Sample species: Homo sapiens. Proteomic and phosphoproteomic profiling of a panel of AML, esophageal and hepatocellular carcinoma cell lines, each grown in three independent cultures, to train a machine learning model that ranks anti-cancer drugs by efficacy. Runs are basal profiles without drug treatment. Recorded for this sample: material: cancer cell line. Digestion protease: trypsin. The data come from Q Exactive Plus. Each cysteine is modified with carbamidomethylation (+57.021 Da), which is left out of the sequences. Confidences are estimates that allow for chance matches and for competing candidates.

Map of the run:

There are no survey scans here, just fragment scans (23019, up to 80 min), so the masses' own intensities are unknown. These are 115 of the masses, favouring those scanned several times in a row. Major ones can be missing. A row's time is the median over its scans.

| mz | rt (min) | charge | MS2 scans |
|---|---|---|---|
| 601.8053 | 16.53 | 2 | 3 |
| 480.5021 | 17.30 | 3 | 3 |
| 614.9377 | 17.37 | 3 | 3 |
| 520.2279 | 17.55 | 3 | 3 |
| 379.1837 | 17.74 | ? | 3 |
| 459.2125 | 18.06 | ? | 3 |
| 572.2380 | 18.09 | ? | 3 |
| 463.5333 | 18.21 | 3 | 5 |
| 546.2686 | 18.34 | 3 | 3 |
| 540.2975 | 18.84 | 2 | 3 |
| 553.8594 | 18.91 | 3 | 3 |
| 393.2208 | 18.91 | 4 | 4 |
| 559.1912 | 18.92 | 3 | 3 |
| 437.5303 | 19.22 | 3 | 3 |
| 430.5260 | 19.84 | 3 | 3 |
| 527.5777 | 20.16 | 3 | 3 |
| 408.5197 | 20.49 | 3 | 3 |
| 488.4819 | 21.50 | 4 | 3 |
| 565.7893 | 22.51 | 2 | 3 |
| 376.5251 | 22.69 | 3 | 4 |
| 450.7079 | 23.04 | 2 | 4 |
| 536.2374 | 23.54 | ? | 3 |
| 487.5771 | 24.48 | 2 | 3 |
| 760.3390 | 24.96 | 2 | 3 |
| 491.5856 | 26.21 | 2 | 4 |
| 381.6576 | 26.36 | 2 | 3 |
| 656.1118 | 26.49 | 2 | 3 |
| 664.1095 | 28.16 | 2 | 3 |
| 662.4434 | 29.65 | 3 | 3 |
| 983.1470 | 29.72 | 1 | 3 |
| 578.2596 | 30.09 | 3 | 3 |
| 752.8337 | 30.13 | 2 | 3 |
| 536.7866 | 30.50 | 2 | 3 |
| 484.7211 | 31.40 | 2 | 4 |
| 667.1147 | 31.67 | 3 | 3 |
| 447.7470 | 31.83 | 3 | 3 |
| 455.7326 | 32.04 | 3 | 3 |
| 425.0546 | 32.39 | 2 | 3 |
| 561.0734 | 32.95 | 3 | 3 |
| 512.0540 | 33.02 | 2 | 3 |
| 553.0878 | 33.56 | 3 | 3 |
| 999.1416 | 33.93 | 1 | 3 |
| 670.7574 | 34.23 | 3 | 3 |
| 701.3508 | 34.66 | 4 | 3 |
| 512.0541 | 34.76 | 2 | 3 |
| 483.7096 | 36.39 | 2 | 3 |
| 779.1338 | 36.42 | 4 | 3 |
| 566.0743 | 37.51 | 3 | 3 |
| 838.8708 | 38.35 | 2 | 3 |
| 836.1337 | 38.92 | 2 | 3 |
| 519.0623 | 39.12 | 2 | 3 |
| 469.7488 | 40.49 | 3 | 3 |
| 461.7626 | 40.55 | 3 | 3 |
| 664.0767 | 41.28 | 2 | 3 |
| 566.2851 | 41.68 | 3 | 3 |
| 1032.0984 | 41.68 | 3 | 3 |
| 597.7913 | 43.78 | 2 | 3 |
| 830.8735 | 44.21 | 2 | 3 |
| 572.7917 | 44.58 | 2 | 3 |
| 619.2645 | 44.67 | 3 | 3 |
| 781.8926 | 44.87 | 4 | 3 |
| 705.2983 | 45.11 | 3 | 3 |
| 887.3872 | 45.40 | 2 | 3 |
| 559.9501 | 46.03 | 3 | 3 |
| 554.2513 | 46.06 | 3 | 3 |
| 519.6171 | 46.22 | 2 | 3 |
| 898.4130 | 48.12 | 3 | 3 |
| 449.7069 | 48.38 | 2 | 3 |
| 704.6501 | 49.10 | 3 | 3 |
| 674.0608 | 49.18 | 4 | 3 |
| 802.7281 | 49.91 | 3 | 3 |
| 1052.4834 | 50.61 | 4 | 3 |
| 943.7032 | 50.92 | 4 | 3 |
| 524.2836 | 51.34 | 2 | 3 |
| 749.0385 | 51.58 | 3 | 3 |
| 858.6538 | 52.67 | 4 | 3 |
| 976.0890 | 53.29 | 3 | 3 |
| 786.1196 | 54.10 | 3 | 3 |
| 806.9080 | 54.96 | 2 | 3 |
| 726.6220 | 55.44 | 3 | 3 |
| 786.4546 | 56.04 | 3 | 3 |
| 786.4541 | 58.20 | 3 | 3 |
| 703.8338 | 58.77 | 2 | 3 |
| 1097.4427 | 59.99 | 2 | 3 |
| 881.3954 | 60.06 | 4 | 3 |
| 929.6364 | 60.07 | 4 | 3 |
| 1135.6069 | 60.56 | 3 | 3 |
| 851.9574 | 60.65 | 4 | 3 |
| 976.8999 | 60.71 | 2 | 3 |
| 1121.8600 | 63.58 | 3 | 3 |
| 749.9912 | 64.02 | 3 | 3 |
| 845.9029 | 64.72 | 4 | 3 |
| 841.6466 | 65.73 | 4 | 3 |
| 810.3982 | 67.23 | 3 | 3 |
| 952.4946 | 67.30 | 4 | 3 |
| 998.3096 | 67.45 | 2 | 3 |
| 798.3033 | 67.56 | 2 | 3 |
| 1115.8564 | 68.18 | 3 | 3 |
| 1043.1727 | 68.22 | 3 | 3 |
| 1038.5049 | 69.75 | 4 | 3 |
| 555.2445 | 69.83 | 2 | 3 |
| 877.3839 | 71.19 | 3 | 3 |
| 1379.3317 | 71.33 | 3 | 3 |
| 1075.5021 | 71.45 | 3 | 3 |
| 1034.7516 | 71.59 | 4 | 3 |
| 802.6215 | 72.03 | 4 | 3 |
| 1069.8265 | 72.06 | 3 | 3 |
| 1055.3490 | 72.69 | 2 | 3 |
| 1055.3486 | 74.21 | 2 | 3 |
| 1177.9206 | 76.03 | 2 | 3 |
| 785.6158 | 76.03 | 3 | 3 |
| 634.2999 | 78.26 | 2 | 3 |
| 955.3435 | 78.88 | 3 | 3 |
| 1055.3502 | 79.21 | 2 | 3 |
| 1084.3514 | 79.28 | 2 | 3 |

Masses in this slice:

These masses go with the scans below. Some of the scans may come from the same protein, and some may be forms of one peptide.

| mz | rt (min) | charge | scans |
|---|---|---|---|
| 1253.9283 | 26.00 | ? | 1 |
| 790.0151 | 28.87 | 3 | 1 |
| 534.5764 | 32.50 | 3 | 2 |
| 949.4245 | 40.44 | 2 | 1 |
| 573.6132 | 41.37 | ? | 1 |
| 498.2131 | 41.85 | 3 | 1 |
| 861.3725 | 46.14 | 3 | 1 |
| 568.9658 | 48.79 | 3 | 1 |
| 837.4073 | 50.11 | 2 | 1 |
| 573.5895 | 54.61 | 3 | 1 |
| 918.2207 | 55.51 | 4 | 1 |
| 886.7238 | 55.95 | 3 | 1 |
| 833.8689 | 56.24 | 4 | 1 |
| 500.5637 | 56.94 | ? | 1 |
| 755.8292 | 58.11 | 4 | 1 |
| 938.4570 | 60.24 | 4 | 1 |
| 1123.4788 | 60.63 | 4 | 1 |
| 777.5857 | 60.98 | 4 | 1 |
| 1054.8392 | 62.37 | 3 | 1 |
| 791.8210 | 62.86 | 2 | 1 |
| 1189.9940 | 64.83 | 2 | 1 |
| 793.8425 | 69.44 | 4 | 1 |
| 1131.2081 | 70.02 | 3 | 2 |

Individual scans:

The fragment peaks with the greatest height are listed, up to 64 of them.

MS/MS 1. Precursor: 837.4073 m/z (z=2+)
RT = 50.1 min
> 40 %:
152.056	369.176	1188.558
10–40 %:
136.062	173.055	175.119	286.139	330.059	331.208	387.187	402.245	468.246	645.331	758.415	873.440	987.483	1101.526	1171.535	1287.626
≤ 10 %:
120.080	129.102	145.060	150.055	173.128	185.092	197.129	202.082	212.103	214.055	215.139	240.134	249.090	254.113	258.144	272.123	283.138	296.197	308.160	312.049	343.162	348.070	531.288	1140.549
Annotated peaks: 175.119 is y1 +R, 331.208 is y3 +GV, 402.245 is y4 +A, 531.288 is y5 +E, 645.331 is y6 +N, 758.415 is y7 +I, 873.440 is y8 +D, 987.483 is y9 +N, 1101.526 is y10 +N, 1188.558 is y11 +S, 1287.626 is y12 +V, 173.055 is b1 +(carb)-E, 286.139 is b2 +L, 387.187 is b3 +T, 1171.535 is y11-NH3, 369.176 is b3-H2O, 468.246 is b4-H2O, 145.060 is a1, 258.144 is a2, 197.129 is int(LT-H2O), 202.082 is int(SN), 215.139 is int(LT), 343.162 is int(NDI)
First choice: (carb)-ELTVSNNDINEAGVR
Assignment confidence: fairly confident
Alternative assignments: nothing close
From: Ribonuclease inhibitor (RNH1, P13489)

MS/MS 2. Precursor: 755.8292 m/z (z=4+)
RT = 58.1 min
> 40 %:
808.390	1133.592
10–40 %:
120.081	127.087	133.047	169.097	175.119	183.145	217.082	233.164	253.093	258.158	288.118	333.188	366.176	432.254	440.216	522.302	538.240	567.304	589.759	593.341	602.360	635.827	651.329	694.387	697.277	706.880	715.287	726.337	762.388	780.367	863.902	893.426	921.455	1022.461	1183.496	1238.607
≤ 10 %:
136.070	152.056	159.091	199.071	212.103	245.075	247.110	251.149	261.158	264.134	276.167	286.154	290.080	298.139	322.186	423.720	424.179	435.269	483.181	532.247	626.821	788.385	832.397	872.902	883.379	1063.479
Annotated peaks: 175.119 is y1 +R, 322.186 is y2 +F, 435.269 is y3 +L, 522.302 is y4 +S, 593.341 is y5 +A, 694.387 is y6 +T, 1133.592 is y10, 567.304 is y10(2+), 635.827 is y11(2+) +H, 808.390 is y14(2+) +DET, 872.902 is y15(2+) +E, 286.154 is b2 +VW, 538.240 is b4 +DH, 651.329 is b5 +I, 780.367 is b6 +E, 440.216 is b7(2+) +V, 626.821 is y11-H2O(2+), 863.902 is y15-H2O(2+), 1022.461 is y18-H3PO4(2+), 1063.479 is b9-H3PO4, 532.247 is b9-H3PO4(2+), 589.759 is b10-H3PO4(2+), 258.158 is a2, 199.071 is int(DT-H2O), 212.103 is int(PN), 217.082 is int(DT), 233.164 is int(LF-CO), 245.075 is int(DE), 251.149 is int(HI), 253.093 is int(DH), 261.158 is int(LF), 288.118 is int(DTA), 366.176 is int(DHI), 483.181 is int(DETH), 120.081 is imm F, 159.091 is imm W
First choice: VWDHIEVS(ph)DDEDETHPNIDTASLFR
Assignment confidence: fairly confident
Alternative assignments: nothing close
From: Hsp90 co-chaperone Cdc37 (CDC37, Q16543)

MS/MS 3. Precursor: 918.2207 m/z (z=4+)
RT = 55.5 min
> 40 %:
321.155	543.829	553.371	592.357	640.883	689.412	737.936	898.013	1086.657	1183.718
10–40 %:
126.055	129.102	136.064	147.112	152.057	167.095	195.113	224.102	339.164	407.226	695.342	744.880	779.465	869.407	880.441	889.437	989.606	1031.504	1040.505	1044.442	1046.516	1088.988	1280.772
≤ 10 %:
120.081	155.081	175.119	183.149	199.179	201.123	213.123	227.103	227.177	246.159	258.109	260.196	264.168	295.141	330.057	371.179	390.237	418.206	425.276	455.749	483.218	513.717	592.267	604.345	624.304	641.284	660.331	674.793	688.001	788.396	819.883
Annotated peaks: 147.112 is y1 +K, 260.196 is y2 +L, 553.371 is y5 +PPV, 779.465 is y7 +PE, 390.237 is y7(2+), 989.606 is y9 +PL, 1086.657 is y10 +P, 543.829 is y10(2+), 1183.718 is y11 +P, 592.357 is y11(2+), 1280.772 is y12 +P, 640.883 is y12(2+), 689.412 is y13(2+) +P, 737.936 is y14(2+) +P, 604.345 is b5, 624.304 is b11(2+), 695.342 is b13(2+) +AA, 744.880 is b14(2+) +V, 788.396 is b15(2+) +S, 889.437 is b17(2+) +TT, 129.102 is y1-H2O, 898.013 is y18-H3PO4(2+), 880.441 is b17-H2O(2+), 155.081 is int(PG), 195.113 is int(PP), 227.103 is int(PE), 258.109 is int(ADA)
First choice: KPSKYPLCSADAAVSTTPPGS(ph)PPPPPPLPEPPVLK
Assignment confidence: leaning
Alternative assignments: KPSKYPLCSADAAVSTT(ph)PPGSPPPPPPLPEPPVLK [doubtful]
From: Death-inducer obliterator 1 (DIDO1, Q9BTC0)

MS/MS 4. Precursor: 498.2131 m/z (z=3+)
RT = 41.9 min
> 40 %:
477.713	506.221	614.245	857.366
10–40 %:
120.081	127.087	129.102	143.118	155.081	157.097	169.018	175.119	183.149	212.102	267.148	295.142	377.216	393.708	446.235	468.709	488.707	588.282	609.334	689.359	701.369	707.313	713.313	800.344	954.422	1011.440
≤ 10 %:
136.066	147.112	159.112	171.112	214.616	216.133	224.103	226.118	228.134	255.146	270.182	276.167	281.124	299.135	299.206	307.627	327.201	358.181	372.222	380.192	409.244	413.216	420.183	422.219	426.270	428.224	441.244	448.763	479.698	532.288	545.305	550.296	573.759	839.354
Annotated peaks: none made
First choice: none found

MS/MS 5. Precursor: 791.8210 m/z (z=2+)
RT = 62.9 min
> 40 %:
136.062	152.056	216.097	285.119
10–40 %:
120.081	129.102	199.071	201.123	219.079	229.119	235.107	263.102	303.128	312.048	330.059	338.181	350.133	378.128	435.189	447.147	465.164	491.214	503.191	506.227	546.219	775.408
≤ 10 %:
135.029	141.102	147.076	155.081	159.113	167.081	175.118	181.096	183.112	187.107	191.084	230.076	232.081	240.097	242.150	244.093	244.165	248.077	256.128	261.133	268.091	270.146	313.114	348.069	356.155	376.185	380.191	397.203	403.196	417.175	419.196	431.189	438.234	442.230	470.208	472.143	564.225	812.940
Annotated peaks: 147.076 is y1 +Q, 472.143 is y4 +ASS(ph), 229.119 is b2 +ID, 376.185 is b3 +F, 491.214 is b4 +D, 216.097 is y2-H3PO4, 303.128 is y3-H3PO4, 201.123 is a2, 120.081 is imm F
First choice: IDFDSVSSIM(ox)ASS(ph)Q
Assignment confidence: fairly confident
Alternative assignments: IDFDSVSSIM(ox)AS(ph)SQ [doubtful]
From: Eukaryotic translation initiation factor 3 subunit K (EIF3K, Q9UBQ5)

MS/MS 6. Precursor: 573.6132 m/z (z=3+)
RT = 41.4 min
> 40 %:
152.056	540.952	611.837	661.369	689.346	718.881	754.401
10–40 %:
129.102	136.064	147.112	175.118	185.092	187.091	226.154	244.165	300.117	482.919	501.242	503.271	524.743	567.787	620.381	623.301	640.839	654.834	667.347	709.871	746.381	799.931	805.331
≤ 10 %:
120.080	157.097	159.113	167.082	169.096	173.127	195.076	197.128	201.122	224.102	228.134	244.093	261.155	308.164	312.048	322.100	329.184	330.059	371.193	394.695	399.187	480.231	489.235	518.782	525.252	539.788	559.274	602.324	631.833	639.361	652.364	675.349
Annotated peaks: none made
First choice: unassigned

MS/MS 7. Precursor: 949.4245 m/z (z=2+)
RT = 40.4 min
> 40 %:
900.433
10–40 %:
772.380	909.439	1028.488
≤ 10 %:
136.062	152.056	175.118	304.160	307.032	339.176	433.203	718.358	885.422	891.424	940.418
Annotated peaks: 175.118 is y1 +R, 304.160 is y2 +E, 433.203 is y3 +E, 772.380 is y6 +PLE, 339.176 is b3 +(pyro)-QAR, 718.358 is b7, 885.422 is b9-NH3, 1028.488 is b11-H3PO4, 900.433 is p-H3PO4(2+), 940.418 is p-H2O(2+)
First choice: (pyro)-QARPGPQSPGS(ph)PLEEER
Assignment confidence: leaning
Alternative assignments: (pyro)-QARPGPQS(ph)PGSPLEEER [doubtful]
From: Putative neutrophil cytosol factor 1B (NCF1B, A6NI72) (or a close relative)

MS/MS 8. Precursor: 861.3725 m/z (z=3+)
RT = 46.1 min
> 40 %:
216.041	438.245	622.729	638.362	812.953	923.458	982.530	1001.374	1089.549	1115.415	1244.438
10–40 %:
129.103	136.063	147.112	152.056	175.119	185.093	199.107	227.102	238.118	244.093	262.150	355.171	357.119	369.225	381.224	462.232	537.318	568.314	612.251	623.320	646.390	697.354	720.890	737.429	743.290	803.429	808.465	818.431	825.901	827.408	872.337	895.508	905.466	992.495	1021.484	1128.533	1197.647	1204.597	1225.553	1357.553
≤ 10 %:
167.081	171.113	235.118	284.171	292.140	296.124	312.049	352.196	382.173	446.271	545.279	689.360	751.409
Annotated peaks: 147.112 is y1 +K, 284.171 is y2 +H, 381.224 is y3 +P, 438.245 is y4 +G, 537.318 is y5 +V, 638.362 is y6 +T, 737.429 is y7 +V, 369.225 is y7(2+), 808.465 is y8 +A, 895.508 is y9 +S, 982.530 is y10 +S, 1225.553 is y11 +Y(ph), 355.171 is b3 +(pyro)-QSR, 612.251 is b5 +PC, 743.290 is b6 +M, 872.337 is b7 +E, 1001.374 is b8 +E, 1115.415 is b9 +N, 622.729 is b10(2+) +E, 1357.553 is b11 +L, 129.103 is y1-H2O, 292.140 is int(GPH), 216.041 is imm Y(ph)
First choice: (pyro)-QSRPCMEENELY(ph)SSAVTVGPHK
Assignment confidence: confident
Alternative assignments: nothing close
From: Docking protein 2 (DOK2, O60496)

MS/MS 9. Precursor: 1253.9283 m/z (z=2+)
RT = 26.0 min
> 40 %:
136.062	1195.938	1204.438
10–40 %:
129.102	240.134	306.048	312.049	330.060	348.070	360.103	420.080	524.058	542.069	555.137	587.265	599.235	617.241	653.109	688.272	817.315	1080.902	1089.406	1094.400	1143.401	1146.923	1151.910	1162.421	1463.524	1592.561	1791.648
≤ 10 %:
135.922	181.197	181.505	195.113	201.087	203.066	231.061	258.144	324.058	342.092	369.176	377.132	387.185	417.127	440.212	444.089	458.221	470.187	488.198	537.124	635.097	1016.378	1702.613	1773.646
Annotated peaks: 231.061 is b2 +DD, 360.103 is b3 +E, 488.198 is b4 +K, 617.241 is b5 +E, 688.272 is b6 +A, 817.315 is b7 +E, 1162.421 is y11-H3PO4, 1463.524 is y14-H3PO4, 1592.561 is y15-H3PO4, 342.092 is b3-H2O, 470.187 is b4-H2O, 599.235 is b5-H2O, 203.066 is a2, 369.176 is int(EKE-H2O), 387.185 is int(EKE), 417.127 is int(GEDD), 458.221 is int(EKEA)
First choice: DDEKEAEEGEDDRDS(ph)ANGEDDS
Assignment confidence: leaning
Alternative assignments: DDEKEAEEGEDDRDSANGEDDS(ph) [doubtful]
From: Heterogeneous nuclear ribonucleoproteins C1/C2 (HNRNPC, P07910)

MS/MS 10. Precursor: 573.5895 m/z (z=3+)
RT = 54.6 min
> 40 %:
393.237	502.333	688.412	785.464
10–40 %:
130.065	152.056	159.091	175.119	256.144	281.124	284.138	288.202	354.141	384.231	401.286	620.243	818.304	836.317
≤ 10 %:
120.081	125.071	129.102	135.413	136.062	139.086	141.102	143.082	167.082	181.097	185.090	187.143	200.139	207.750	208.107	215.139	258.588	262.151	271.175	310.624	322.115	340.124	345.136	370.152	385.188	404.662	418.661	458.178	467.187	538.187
Annotated peaks: 175.119 is y1 +R, 288.202 is y2 +L, 401.286 is y3 +L, 502.333 is y4 +T, 688.412 is y5 +W, 785.464 is y6 +P, 393.237 is y6(2+), 271.175 is y2-NH3, 384.231 is y6-H2O(2+), 167.082 is b2-H3PO4, 281.124 is b3-H3PO4, 620.243 is b6-H3PO4, 310.624 is b6-H3PO4(2+), 354.141 is b7-H3PO4(2+), 836.317 is b8-H3PO4, 418.661 is b8-H3PO4(2+), 467.187 is b9-H3PO4(2+), 187.143 is int(TL-CO), 215.139 is int(TL), 256.144 is int(PW-CO), 284.138 is int(PW), 322.115 is int(SHD-H2O), 340.124 is int(SHD), 385.188 is int(PWT), 159.091 is imm W
First choice: S(ph)PNSHDSEPWTLLR
Assignment confidence: fairly confident
Alternative assignments: nothing close
From: Calmodulin-regulated spectrin-associated protein 1 (CAMSAP1, Q5T5Y3)

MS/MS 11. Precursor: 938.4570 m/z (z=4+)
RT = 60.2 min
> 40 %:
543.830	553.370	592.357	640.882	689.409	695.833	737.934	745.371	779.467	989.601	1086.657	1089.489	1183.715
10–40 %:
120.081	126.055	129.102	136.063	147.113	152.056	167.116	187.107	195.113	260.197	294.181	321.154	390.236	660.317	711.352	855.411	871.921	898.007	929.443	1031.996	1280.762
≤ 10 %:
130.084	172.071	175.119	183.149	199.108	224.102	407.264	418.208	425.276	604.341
Annotated peaks: 147.113 is y1 +K, 260.197 is y2 +L, 553.370 is y5 +PPV, 779.467 is y7 +PE, 390.236 is y7(2+), 989.601 is y9 +PL, 1086.657 is y10 +P, 543.830 is y10(2+), 1183.715 is y11 +P, 592.357 is y11(2+), 1280.762 is y12 +P, 640.882 is y12(2+), 689.409 is y13(2+) +P, 737.934 is y14(2+) +P, 604.341 is b5, 129.102 is y1-H2O, 130.084 is y1-NH3, 898.007 is y18-H3PO4(2+), 1089.489 is b21-H3PO4(2+), 167.116 is int(PP-CO), 187.107 is int(VS), 195.113 is int(PP), 294.181 is int(PPV), 407.264 is int(PPVL)
First choice: KPSKYPLCSADAAVSTT(ph)PPGS(ph)PPPPPPLPEPPVLK isolated at M+1
Assignment confidence: doubtful
Alternative assignments: KPSKYPLCSADAAVS(ph)TTPPGS(ph)PPPPPPLPEPPVLK isolated at M+1 [doubtful]; KPSKYPLCS(ph)ADAAVSTTPPGS(ph)PPPPPPLPEPPVLK isolated at M+1 [doubtful]; KPSKYPLCSADAAVST(ph)TPPGS(ph)PPPPPPLPEPPVLK isolated at M+1 [doubtful]
From: Death-inducer obliterator 1 (DIDO1, Q9BTC0), if the peptide is right

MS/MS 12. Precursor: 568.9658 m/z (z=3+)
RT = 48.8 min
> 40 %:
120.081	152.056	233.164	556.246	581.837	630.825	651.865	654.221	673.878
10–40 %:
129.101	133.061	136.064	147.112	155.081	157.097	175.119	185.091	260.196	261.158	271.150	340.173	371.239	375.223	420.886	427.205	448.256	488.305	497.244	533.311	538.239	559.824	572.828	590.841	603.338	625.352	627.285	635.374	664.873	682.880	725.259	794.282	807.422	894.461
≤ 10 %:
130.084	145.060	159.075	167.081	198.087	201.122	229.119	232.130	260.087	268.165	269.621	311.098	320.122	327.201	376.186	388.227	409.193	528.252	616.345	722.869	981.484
Annotated peaks: 175.119 is y1 +R, 371.239 is y3 +PV, 538.239 is y4 +S(ph), 269.621 is y4(2+), 497.244 is y8(2+), 630.825 is y11(2+) +PGL, 722.869 is y13(2+) +PS, 261.158 is b2 +LF, 448.256 is y8-H3PO4(2+), 533.311 is y10-H3PO4(2+), 581.837 is y11-H3PO4(2+), 625.352 is y12-H3PO4(2+), 673.878 is y13-H3PO4(2+), 233.164 is a2, 268.165 is int(PGL), 120.081 is imm F
First choice: LFPSPGLPTRTS(ph)PVR
Assignment confidence: fairly confident
Alternative assignments: nothing close
From: Patatin-like phospholipase domain-containing protein 6 (PNPLA6, Q8IY17)

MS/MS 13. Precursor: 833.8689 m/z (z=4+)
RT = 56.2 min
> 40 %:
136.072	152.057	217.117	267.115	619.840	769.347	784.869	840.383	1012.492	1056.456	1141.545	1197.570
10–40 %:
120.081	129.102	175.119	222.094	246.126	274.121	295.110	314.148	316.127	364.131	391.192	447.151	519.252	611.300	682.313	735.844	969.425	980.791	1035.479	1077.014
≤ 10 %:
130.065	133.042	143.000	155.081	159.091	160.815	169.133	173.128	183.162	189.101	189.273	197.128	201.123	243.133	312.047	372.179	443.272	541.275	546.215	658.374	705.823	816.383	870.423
Annotated peaks: 175.119 is y1 +R, 391.192 is y3 +SE, 519.252 is y4 +Q, 682.313 is y5 +Y, 769.347 is y6 +S, 840.383 is y7 +A, 969.425 is y8 +E, 1056.456 is y9 +S, 1012.492 is y18(2+), 1077.014 is y19(2+) +E, 1141.545 is y20(2+) +E, 870.423 is y23(3+) +DVL, 295.110 is b2 +MY, 364.131 is b3-H3PO4, 267.115 is a2, 173.128 is int(TV-CO), 201.123 is int(TV), 243.133 is int(LE), 372.179 is int(LEE), 120.081 is imm F
First choice: MYS(ph)FDDVLEEGKRPPTMTVSEASYQSER
Assignment confidence: fairly confident
Alternative assignments: nothing close
From: LIM domain only protein 7 (LMO7, Q8WWI1)

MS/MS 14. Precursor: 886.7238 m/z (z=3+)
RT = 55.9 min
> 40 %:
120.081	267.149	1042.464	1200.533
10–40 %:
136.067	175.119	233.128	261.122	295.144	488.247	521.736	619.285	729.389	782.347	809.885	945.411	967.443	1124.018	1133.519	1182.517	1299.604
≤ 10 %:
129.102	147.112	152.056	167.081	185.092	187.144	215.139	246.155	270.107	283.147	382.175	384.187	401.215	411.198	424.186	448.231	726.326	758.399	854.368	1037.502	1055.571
Annotated peaks: 175.119 is y1 +R, 401.215 is y3 +PE, 488.247 is y4 +S, 619.285 is y5 +M, 782.347 is y6 +Y, 945.411 is y7 +Y, 1042.464 is y8 +P, 521.736 is y8(2+), 1200.533 is y10 +GT, 1299.604 is y11 +V, 1182.517 is y21(2+), 295.144 is b2 +FF, 382.175 is b3 +S, 384.187 is y3-NH3, 809.885 is y14-H3PO4(2+), 1133.519 is y21-H3PO4(2+), 267.149 is a2, 167.081 is int(SP-H2O), 185.092 is int(SP), 233.128 is int(PY-CO), 261.122 is int(PY), 424.186 is int(PYY), 120.081 is imm F
First choice: FFSSETTAAHS(ph)LVGTPYYMSPER
Assignment confidence: fairly confident
Alternative assignments: nothing close
From: Serine/threonine-protein kinase Nek6 (NEK6, Q9HC98)

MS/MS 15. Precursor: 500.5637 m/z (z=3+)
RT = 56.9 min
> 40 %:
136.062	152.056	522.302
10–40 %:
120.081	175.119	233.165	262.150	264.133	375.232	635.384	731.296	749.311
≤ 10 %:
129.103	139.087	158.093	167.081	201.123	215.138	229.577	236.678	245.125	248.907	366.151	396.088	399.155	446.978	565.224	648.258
Annotated peaks: 175.119 is y1 +R, 262.150 is y2 +S, 375.232 is y3 +L, 522.302 is y4 +F, 635.384 is y5 +L, 158.093 is y1-NH3, 245.125 is y2-NH3, 167.081 is b2-H3PO4, 264.133 is b3-H3PO4, 565.224 is b6-H3PO4, 201.123 is int(LS), 215.138 is int(TL), 120.081 is imm F
First choice: S(ph)PPEGDTTLFLSR
Assignment confidence: confident
Alternative assignments: nothing close
From: Death-inducer obliterator 1 (DIDO1, Q9BTC0)

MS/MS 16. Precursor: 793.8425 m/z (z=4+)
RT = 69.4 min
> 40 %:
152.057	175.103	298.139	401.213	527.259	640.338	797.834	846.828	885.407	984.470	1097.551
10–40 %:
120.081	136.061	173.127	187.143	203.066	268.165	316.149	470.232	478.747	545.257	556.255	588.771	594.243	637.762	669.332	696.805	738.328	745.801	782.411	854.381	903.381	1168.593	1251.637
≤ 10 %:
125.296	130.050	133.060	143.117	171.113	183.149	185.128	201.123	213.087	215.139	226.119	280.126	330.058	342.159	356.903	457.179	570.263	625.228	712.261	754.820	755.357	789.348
Annotated peaks: 401.213 is y3 +PER, 625.228 is y5 +GS(ph), 203.066 is b2 +DS, 316.149 is b3 +L, 738.328 is b7, 885.407 is b8 +F, 984.470 is b9 +V, 1097.551 is b10 +L, 1168.593 is b11 +A, 470.232 is y4-H3PO4, 527.259 is y5-H3PO4, 640.338 is y6-H3PO4, 755.357 is y7-H3PO4, 594.243 is y10-H3PO4(2+), 637.762 is y11-H3PO4(2+), 745.801 is y13-H3PO4(2+), 846.828 is y15-H3PO4(2+), 903.381 is y16-H3PO4(2+), 298.139 is b3-H2O, 1251.637 is b12-H2O, 789.348 is p-H2O(4+), 143.117 is int(LG-CO), 171.113 is int(LG), 173.127 is int(SL-CO), 185.128 is int(LA), 187.143 is int(TL-CO), 201.123 is int(SL), 215.139 is int(TL), 457.179 is int(DGHF), 120.081 is imm F
First choice: DSLLDGHFVLATLSDTDSHS(ph)QDLGS(ph)PER
Assignment confidence: fairly confident
Alternative assignments: DSLLDGHFVLATLSDTDS(ph)HSQDLGS(ph)PER [doubtful]
From: Cell cycle checkpoint control protein RAD9A (RAD9A, Q99638)

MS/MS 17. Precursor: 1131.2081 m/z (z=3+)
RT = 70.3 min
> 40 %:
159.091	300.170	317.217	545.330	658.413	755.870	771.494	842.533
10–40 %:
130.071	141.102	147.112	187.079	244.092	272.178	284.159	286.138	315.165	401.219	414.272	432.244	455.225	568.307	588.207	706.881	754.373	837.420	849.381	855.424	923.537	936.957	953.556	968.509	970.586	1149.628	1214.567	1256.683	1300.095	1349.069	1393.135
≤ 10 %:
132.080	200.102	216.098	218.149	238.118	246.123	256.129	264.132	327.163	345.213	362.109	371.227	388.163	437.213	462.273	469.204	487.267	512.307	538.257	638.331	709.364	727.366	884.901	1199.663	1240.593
Annotated peaks: 147.112 is y1 +K, 218.149 is y2 +A, 317.217 is y3 +V, 414.272 is y4 +P, 923.537 is y9, 462.273 is y9(2+), 1149.628 is y11 +PE, 755.870 is y14(2+) +PPS(ph), 849.381 is b15(2+), 706.881 is y14-H3PO4(2+), 362.109 is int(PPS(ph)), 588.207 is int(PPS(ph)PE)
First choice: IPPMLS(ph)PVHVQDSTDLAPPS(ph)PEPPMLAPVAK
Assignment confidence: leaning
Alternative assignments: IPPMLSPVHVQDS(ph)TDLAPPS(ph)PEPPMLAPVAK [doubtful]
From: Transcription initiation factor TFIID subunit 3 (TAF3, Q5VWG9)

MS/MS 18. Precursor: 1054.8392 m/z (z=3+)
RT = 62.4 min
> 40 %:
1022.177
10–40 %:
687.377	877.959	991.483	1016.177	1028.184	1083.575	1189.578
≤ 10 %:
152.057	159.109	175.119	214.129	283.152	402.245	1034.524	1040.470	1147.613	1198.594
Annotated peaks: 175.119 is y1 +R, 402.245 is y4 +GLG, 687.377 is y7 +GVE, 1083.575 is y11, 1198.594 is y12 +D, 877.959 is y17(2+), 1034.524 is y20(2+) +SPE, 1147.613 is y22(2+) +LL, 214.129 is b2 +RG, 1040.470 is b18(2+), 283.152 is b3-H3PO4, 991.483 is b18-H3PO4(2+), 1189.578 is b22-H3PO4(2+), 1022.177 is p-H3PO4(3+)
First choice: RGS(ph)MNNELLSPEFGPVRDPLADGVEGLGR
Assignment confidence: fairly confident
Alternative assignments: nothing close
From: Membrane-associated phosphatidylinositol transfer protein 1 (PITPNM1, O00562)

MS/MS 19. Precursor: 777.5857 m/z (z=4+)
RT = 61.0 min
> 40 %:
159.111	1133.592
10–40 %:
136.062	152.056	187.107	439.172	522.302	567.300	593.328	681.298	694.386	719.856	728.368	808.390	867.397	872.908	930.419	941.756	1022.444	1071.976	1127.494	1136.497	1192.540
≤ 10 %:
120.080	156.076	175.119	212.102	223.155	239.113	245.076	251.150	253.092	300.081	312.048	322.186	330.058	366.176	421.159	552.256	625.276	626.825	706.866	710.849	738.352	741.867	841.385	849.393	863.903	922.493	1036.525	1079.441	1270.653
Compared with scan 2, this peptide measures about 87.03 Da heavier. The peaks in common include scan 2's y1, y2, y4, y6, y10, y10(2+), y14(2+) and y15(2+). Moved by the same mass: scan 2's b4 to 625.276 (b5 here), b5 to 738.352 (b6 here), b6 to 867.397 (b7 here).
Annotated peaks: 175.119 is y1 +R, 322.186 is y2 +F, 522.302 is y4 +SL, 694.386 is y6 +TA, 922.493 is y8 +ID, 1133.592 is y10 +PN, 567.300 is y10(2+), 1270.653 is y11 +H, 808.390 is y14(2+) +DET, 872.908 is y15(2+) +E, 930.419 is y16(2+) +D, 187.107 is b2 +SV, 625.276 is b5 +WDH, 738.352 is b6 +I, 867.397 is b7 +E, 626.825 is y11-H2O(2+), 741.867 is y13-H2O(2+), 863.903 is y15-H2O(2+), 1022.444 is y18-H3PO4(2+), 1071.976 is y19-H3PO4(2+), 1136.497 is y20-H3PO4(2+), 849.393 is b7-H2O, 159.111 is a2, 212.102 is int(PN), 223.155 is int(HI-CO), 239.113 is int(TH), 245.076 is int(DE), 251.150 is int(HI), 253.092 is int(DH), 366.176 is int(DHI), 439.172 is int(WDH), 552.256 is int(WDHI), 120.080 is imm F
First choice: SVWDHIEVS(ph)DDEDETHPNIDTASLFR
Assignment confidence: fairly confident
Alternative assignments: nothing close
From: Hsp90 co-chaperone Cdc37 (CDC37, Q16543)

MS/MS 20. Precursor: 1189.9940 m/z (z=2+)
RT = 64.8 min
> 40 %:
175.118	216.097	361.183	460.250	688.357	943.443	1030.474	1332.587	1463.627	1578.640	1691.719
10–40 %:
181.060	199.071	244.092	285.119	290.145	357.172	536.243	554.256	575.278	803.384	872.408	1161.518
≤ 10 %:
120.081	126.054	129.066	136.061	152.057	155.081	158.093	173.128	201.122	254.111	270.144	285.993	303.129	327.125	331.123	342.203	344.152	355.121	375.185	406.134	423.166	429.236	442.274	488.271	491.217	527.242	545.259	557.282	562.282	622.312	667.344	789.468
Annotated peaks: 175.118 is y1 +R, 290.145 is y2 +D, 361.183 is y3 +A, 460.250 is y4 +V, 575.278 is y5 +D, 688.357 is y6 +L, 803.384 is y7 +D, 216.097 is b2 +SQ, 303.129 is b3 +S, 158.093 is y1-NH3, 344.152 is y3-NH3, 872.408 is y8-H3PO4, 943.443 is y9-H3PO4, 1030.474 is y10-H3PO4, 1161.518 is y11-H3PO4, 1332.587 is y13-H3PO4, 1463.627 is y14-H3PO4, 1578.640 is y15-H3PO4, 1691.719 is y16-H3PO4, 199.071 is b2-NH3, 285.119 is b3-H2O, 173.128 is int(SL-CO), 201.122 is int(SL), 342.203 is int(LLD), 375.185 is int(SSSL), 429.236 is int(SLLD)
First choice: SQSSSLLDMGNMSAS(ph)DLDVADR
Assignment confidence: confident
Alternative assignments: nothing close
From: Isoform 2 of Exocyst complex component 1 (EXOC1, Q9NV70-2) (or a close relative)

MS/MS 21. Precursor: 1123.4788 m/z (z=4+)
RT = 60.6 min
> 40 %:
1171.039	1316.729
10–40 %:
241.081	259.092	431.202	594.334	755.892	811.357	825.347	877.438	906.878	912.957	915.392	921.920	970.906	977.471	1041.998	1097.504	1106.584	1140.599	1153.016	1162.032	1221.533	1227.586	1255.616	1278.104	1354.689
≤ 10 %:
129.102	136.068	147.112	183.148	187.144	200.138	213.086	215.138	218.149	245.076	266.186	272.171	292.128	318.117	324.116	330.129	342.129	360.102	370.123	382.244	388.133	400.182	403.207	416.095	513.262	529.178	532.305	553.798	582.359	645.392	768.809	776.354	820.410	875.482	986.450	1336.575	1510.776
Annotated peaks: 147.112 is y1 +K, 218.149 is y2 +A, 532.305 is y5 +SNL, 645.392 is y6 +L, 875.482 is y8 +TE, 1140.599 is y10 +HQ, 1255.616 is y11 +D, 1354.689 is y12 +V, 1510.776 is y14 +GV, 755.892 is y14(2+), 820.410 is y15(2+) +E, 877.438 is y16(2+) +N, 912.957 is y17(2+) +A, 977.471 is y18(2+) +E, 1041.998 is y19(2+) +E, 1171.039 is y21(2+) +EE, 1227.586 is y22(2+) +I, 1278.104 is y23(2+) +T, 200.138 is b2 +KA, 129.102 is y1-H2O, 1097.504 is y20-H2O(2+), 1162.032 is y21-H2O(2+), 382.244 is b4-H3PO4, 582.359 is b6-H3PO4, 1221.533 is b11-H3PO4, 1336.575 is b12-H3PO4, 187.144 is int(TI-CO), 215.138 is int(TI), 241.081 is int(EE-H2O), 245.076 is int(DE), 259.092 is int(EE), 330.129 is int(VDD), 360.102 is int(DDE), 370.123 is int(EEE-H2O), 388.133 is int(EEE), 400.182 is int(NEGV)
First choice: KAS(ph)ISLT(ph)DDEVDDEEETIEEEEANEGVVDHQTELSNLAK
Assignment confidence: tentative
Alternative assignments: KASIS(ph)LT(ph)DDEVDDEEETIEEEEANEGVVDHQTELSNLAK [doubtful]; KAS(ph)IS(ph)LTDDEVDDEEETIEEEEANEGVVDHQTELSNLAK [doubtful]
From: E1A-binding protein p400 (EP400, Q96L91)

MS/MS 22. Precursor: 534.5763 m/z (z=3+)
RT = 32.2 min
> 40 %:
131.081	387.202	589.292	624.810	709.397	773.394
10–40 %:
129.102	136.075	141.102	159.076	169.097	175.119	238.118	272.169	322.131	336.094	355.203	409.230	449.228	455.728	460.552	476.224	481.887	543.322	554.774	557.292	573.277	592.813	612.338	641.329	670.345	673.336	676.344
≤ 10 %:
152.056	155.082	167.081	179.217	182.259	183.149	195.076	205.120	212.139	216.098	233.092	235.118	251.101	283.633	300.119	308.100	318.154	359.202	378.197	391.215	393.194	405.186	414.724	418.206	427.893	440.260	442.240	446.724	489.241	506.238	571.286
Annotated peaks: 175.119 is y1 +R, 272.169 is y2 +P, 359.202 is y3 +S, 506.238 is y4 +M(ox), 676.344 is y6 +GL, 773.394 is y7 +P, 387.202 is y7(2+), 455.728 is y8(2+) +H, 554.774 is y10(2+) +PT, 481.887 is y13(3+) +PAS(ph), 159.076 is b2 +SA, 442.240 is y4-CH4SO, 709.397 is y7-CH4SO, 355.203 is y7-CH4SO(2+), 378.197 is y7-H2O(2+), 446.724 is y8-H2O(2+), 589.292 is y11-H3PO4(2+), 624.810 is y12-H3PO4(2+), 673.336 is y13-H3PO4(2+), 238.118 is b3-H2O, 573.277 is b12-H3PO4(2+), 131.081 is a2, 141.102 is int(AP-CO), 155.082 is int(PG), 169.097 is int(AP), 235.118 is int(HP), 336.094 is int(PAS(ph))
First choice: SAPAS(ph)PTHPGLM(ox)SPR
Assignment confidence: confident
Alternative assignments: nothing close
From: Forkhead box protein K1 (FOXK1, P85037)

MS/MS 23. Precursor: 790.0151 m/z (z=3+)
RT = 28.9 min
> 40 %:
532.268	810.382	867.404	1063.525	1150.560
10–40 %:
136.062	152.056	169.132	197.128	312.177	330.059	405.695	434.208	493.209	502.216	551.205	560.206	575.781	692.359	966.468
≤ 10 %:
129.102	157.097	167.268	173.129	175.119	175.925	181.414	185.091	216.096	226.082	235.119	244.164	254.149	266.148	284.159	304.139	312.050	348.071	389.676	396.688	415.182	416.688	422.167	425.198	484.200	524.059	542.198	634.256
Annotated peaks: 175.119 is y1 +R, 312.177 is y2 +H, 810.382 is y7, 405.695 is y7(2+), 867.404 is y8 +G, 434.208 is y8(2+), 966.468 is y9 +V, 1063.525 is y10 +P, 532.268 is y10(2+), 1150.560 is y11 +S, 575.781 is y11(2+), 560.206 is b11(2+), 396.688 is y7-H2O(2+), 425.198 is y8-H2O(2+), 551.205 is b11-H2O(2+), 129.102 is int(VG-CO), 157.097 is int(VG), 169.132 is int(PV-CO), 185.091 is int(SP), 197.128 is int(PV), 216.096 is int(NT), 235.119 is int(PH), 254.149 is int(PVG), 266.148 is int(VSP-H2O), 284.159 is int(VSP)
First choice: SSS(ph)PHSSPGNTVSPVGPGSQEHR
Assignment confidence: doubtful
Alternative assignments: SSSPHSS(ph)PGNTVSPVGPGSQEHR [doubtful]; SSSPHS(ph)SPGNTVSPVGPGSQEHR [doubtful]; S(ph)SSPHSSPGNTVSPVGPGSQEHR [doubtful]
From: PR domain zinc finger protein 1 (PRDM1, O75626), if the peptide is right

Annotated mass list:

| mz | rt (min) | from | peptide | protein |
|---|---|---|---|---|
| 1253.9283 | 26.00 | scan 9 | DDEKEAEEGEDDRDS(ph)ANGEDDS (site uncertain) | HNRNPC |
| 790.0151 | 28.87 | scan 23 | SSS(ph)PHSSPGNTVSPVGPGSQEHR (only a guess) | PRDM1, if the peptide is right |
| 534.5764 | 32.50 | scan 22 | SAPAS(ph)PTHPGLM(ox)SPR | FOXK1 |
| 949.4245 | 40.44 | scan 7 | (pyro)-QARPGPQSPGS(ph)PLEEER (site uncertain) | NCF1B (or a close relative) |
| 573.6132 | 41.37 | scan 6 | no label | - |
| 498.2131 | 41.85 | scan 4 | no label | - |
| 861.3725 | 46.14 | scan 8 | (pyro)-QSRPCMEENELY(ph)SSAVTVGPHK | DOK2 |
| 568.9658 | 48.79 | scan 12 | LFPSPGLPTRTS(ph)PVR | PNPLA6 |
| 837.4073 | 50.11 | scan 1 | (carb)-ELTVSNNDINEAGVR | RNH1 |
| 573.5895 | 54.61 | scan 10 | S(ph)PNSHDSEPWTLLR | CAMSAP1 |
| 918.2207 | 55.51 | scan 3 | KPSKYPLCSADAAVSTTPPGS(ph)PPPPPPLPEPPVLK (site uncertain) | DIDO1 |
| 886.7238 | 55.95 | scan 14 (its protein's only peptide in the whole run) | FFSSETTAAHS(ph)LVGTPYYMSPER | NEK6 (rests on one peptide) |
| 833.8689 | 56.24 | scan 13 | MYS(ph)FDDVLEEGKRPPTMTVSEASYQSER | LMO7 |
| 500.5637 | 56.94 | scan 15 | S(ph)PPEGDTTLFLSR | DIDO1 |
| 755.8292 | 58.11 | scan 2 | VWDHIEVS(ph)DDEDETHPNIDTASLFR | CDC37 |
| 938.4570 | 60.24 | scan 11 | KPSKYPLCSADAAVSTT(ph)PPGS(ph)PPPPPPLPEPPVLK isolated at M+1 (only a guess) | DIDO1, if the peptide is right |
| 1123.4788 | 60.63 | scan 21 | KAS(ph)ISLT(ph)DDEVDDEEETIEEEEANEGVVDHQTELSNLAK (site uncertain) | EP400 |
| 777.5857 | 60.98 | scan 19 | SVWDHIEVS(ph)DDEDETHPNIDTASLFR | CDC37 |
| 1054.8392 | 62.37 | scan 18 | RGS(ph)MNNELLSPEFGPVRDPLADGVEGLGR | PITPNM1 |
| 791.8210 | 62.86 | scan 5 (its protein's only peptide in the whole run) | IDFDSVSSIM(ox)ASS(ph)Q (site uncertain) | EIF3K (rests on one peptide) |
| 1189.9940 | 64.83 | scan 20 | SQSSSLLDMGNMSAS(ph)DLDVADR | EXOC1 (or a close relative) |
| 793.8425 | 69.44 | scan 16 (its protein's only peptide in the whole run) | DSLLDGHFVLATLSDTDSHS(ph)QDLGS(ph)PER (site uncertain) | RAD9A (rests on one peptide) |
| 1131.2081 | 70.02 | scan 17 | IPPMLS(ph)PVHVQDSTDLAPPS(ph)PEPPMLAPVAK (site uncertain) | TAF3 |

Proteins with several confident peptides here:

- Scans 2 and 19: 2 peptides of Hsp90 co-chaperone Cdc37 (CDC37, Q16543). These scans cover residues 5-30 of its 378 residues.
- Scans 3 and 15: 2 peptides of Death-inducer obliterator 1 (DIDO1, Q9BTC0). These scans cover residues 1040-1052 and 1240-1274 of its 2240 residues. Scan 11 may belong here too.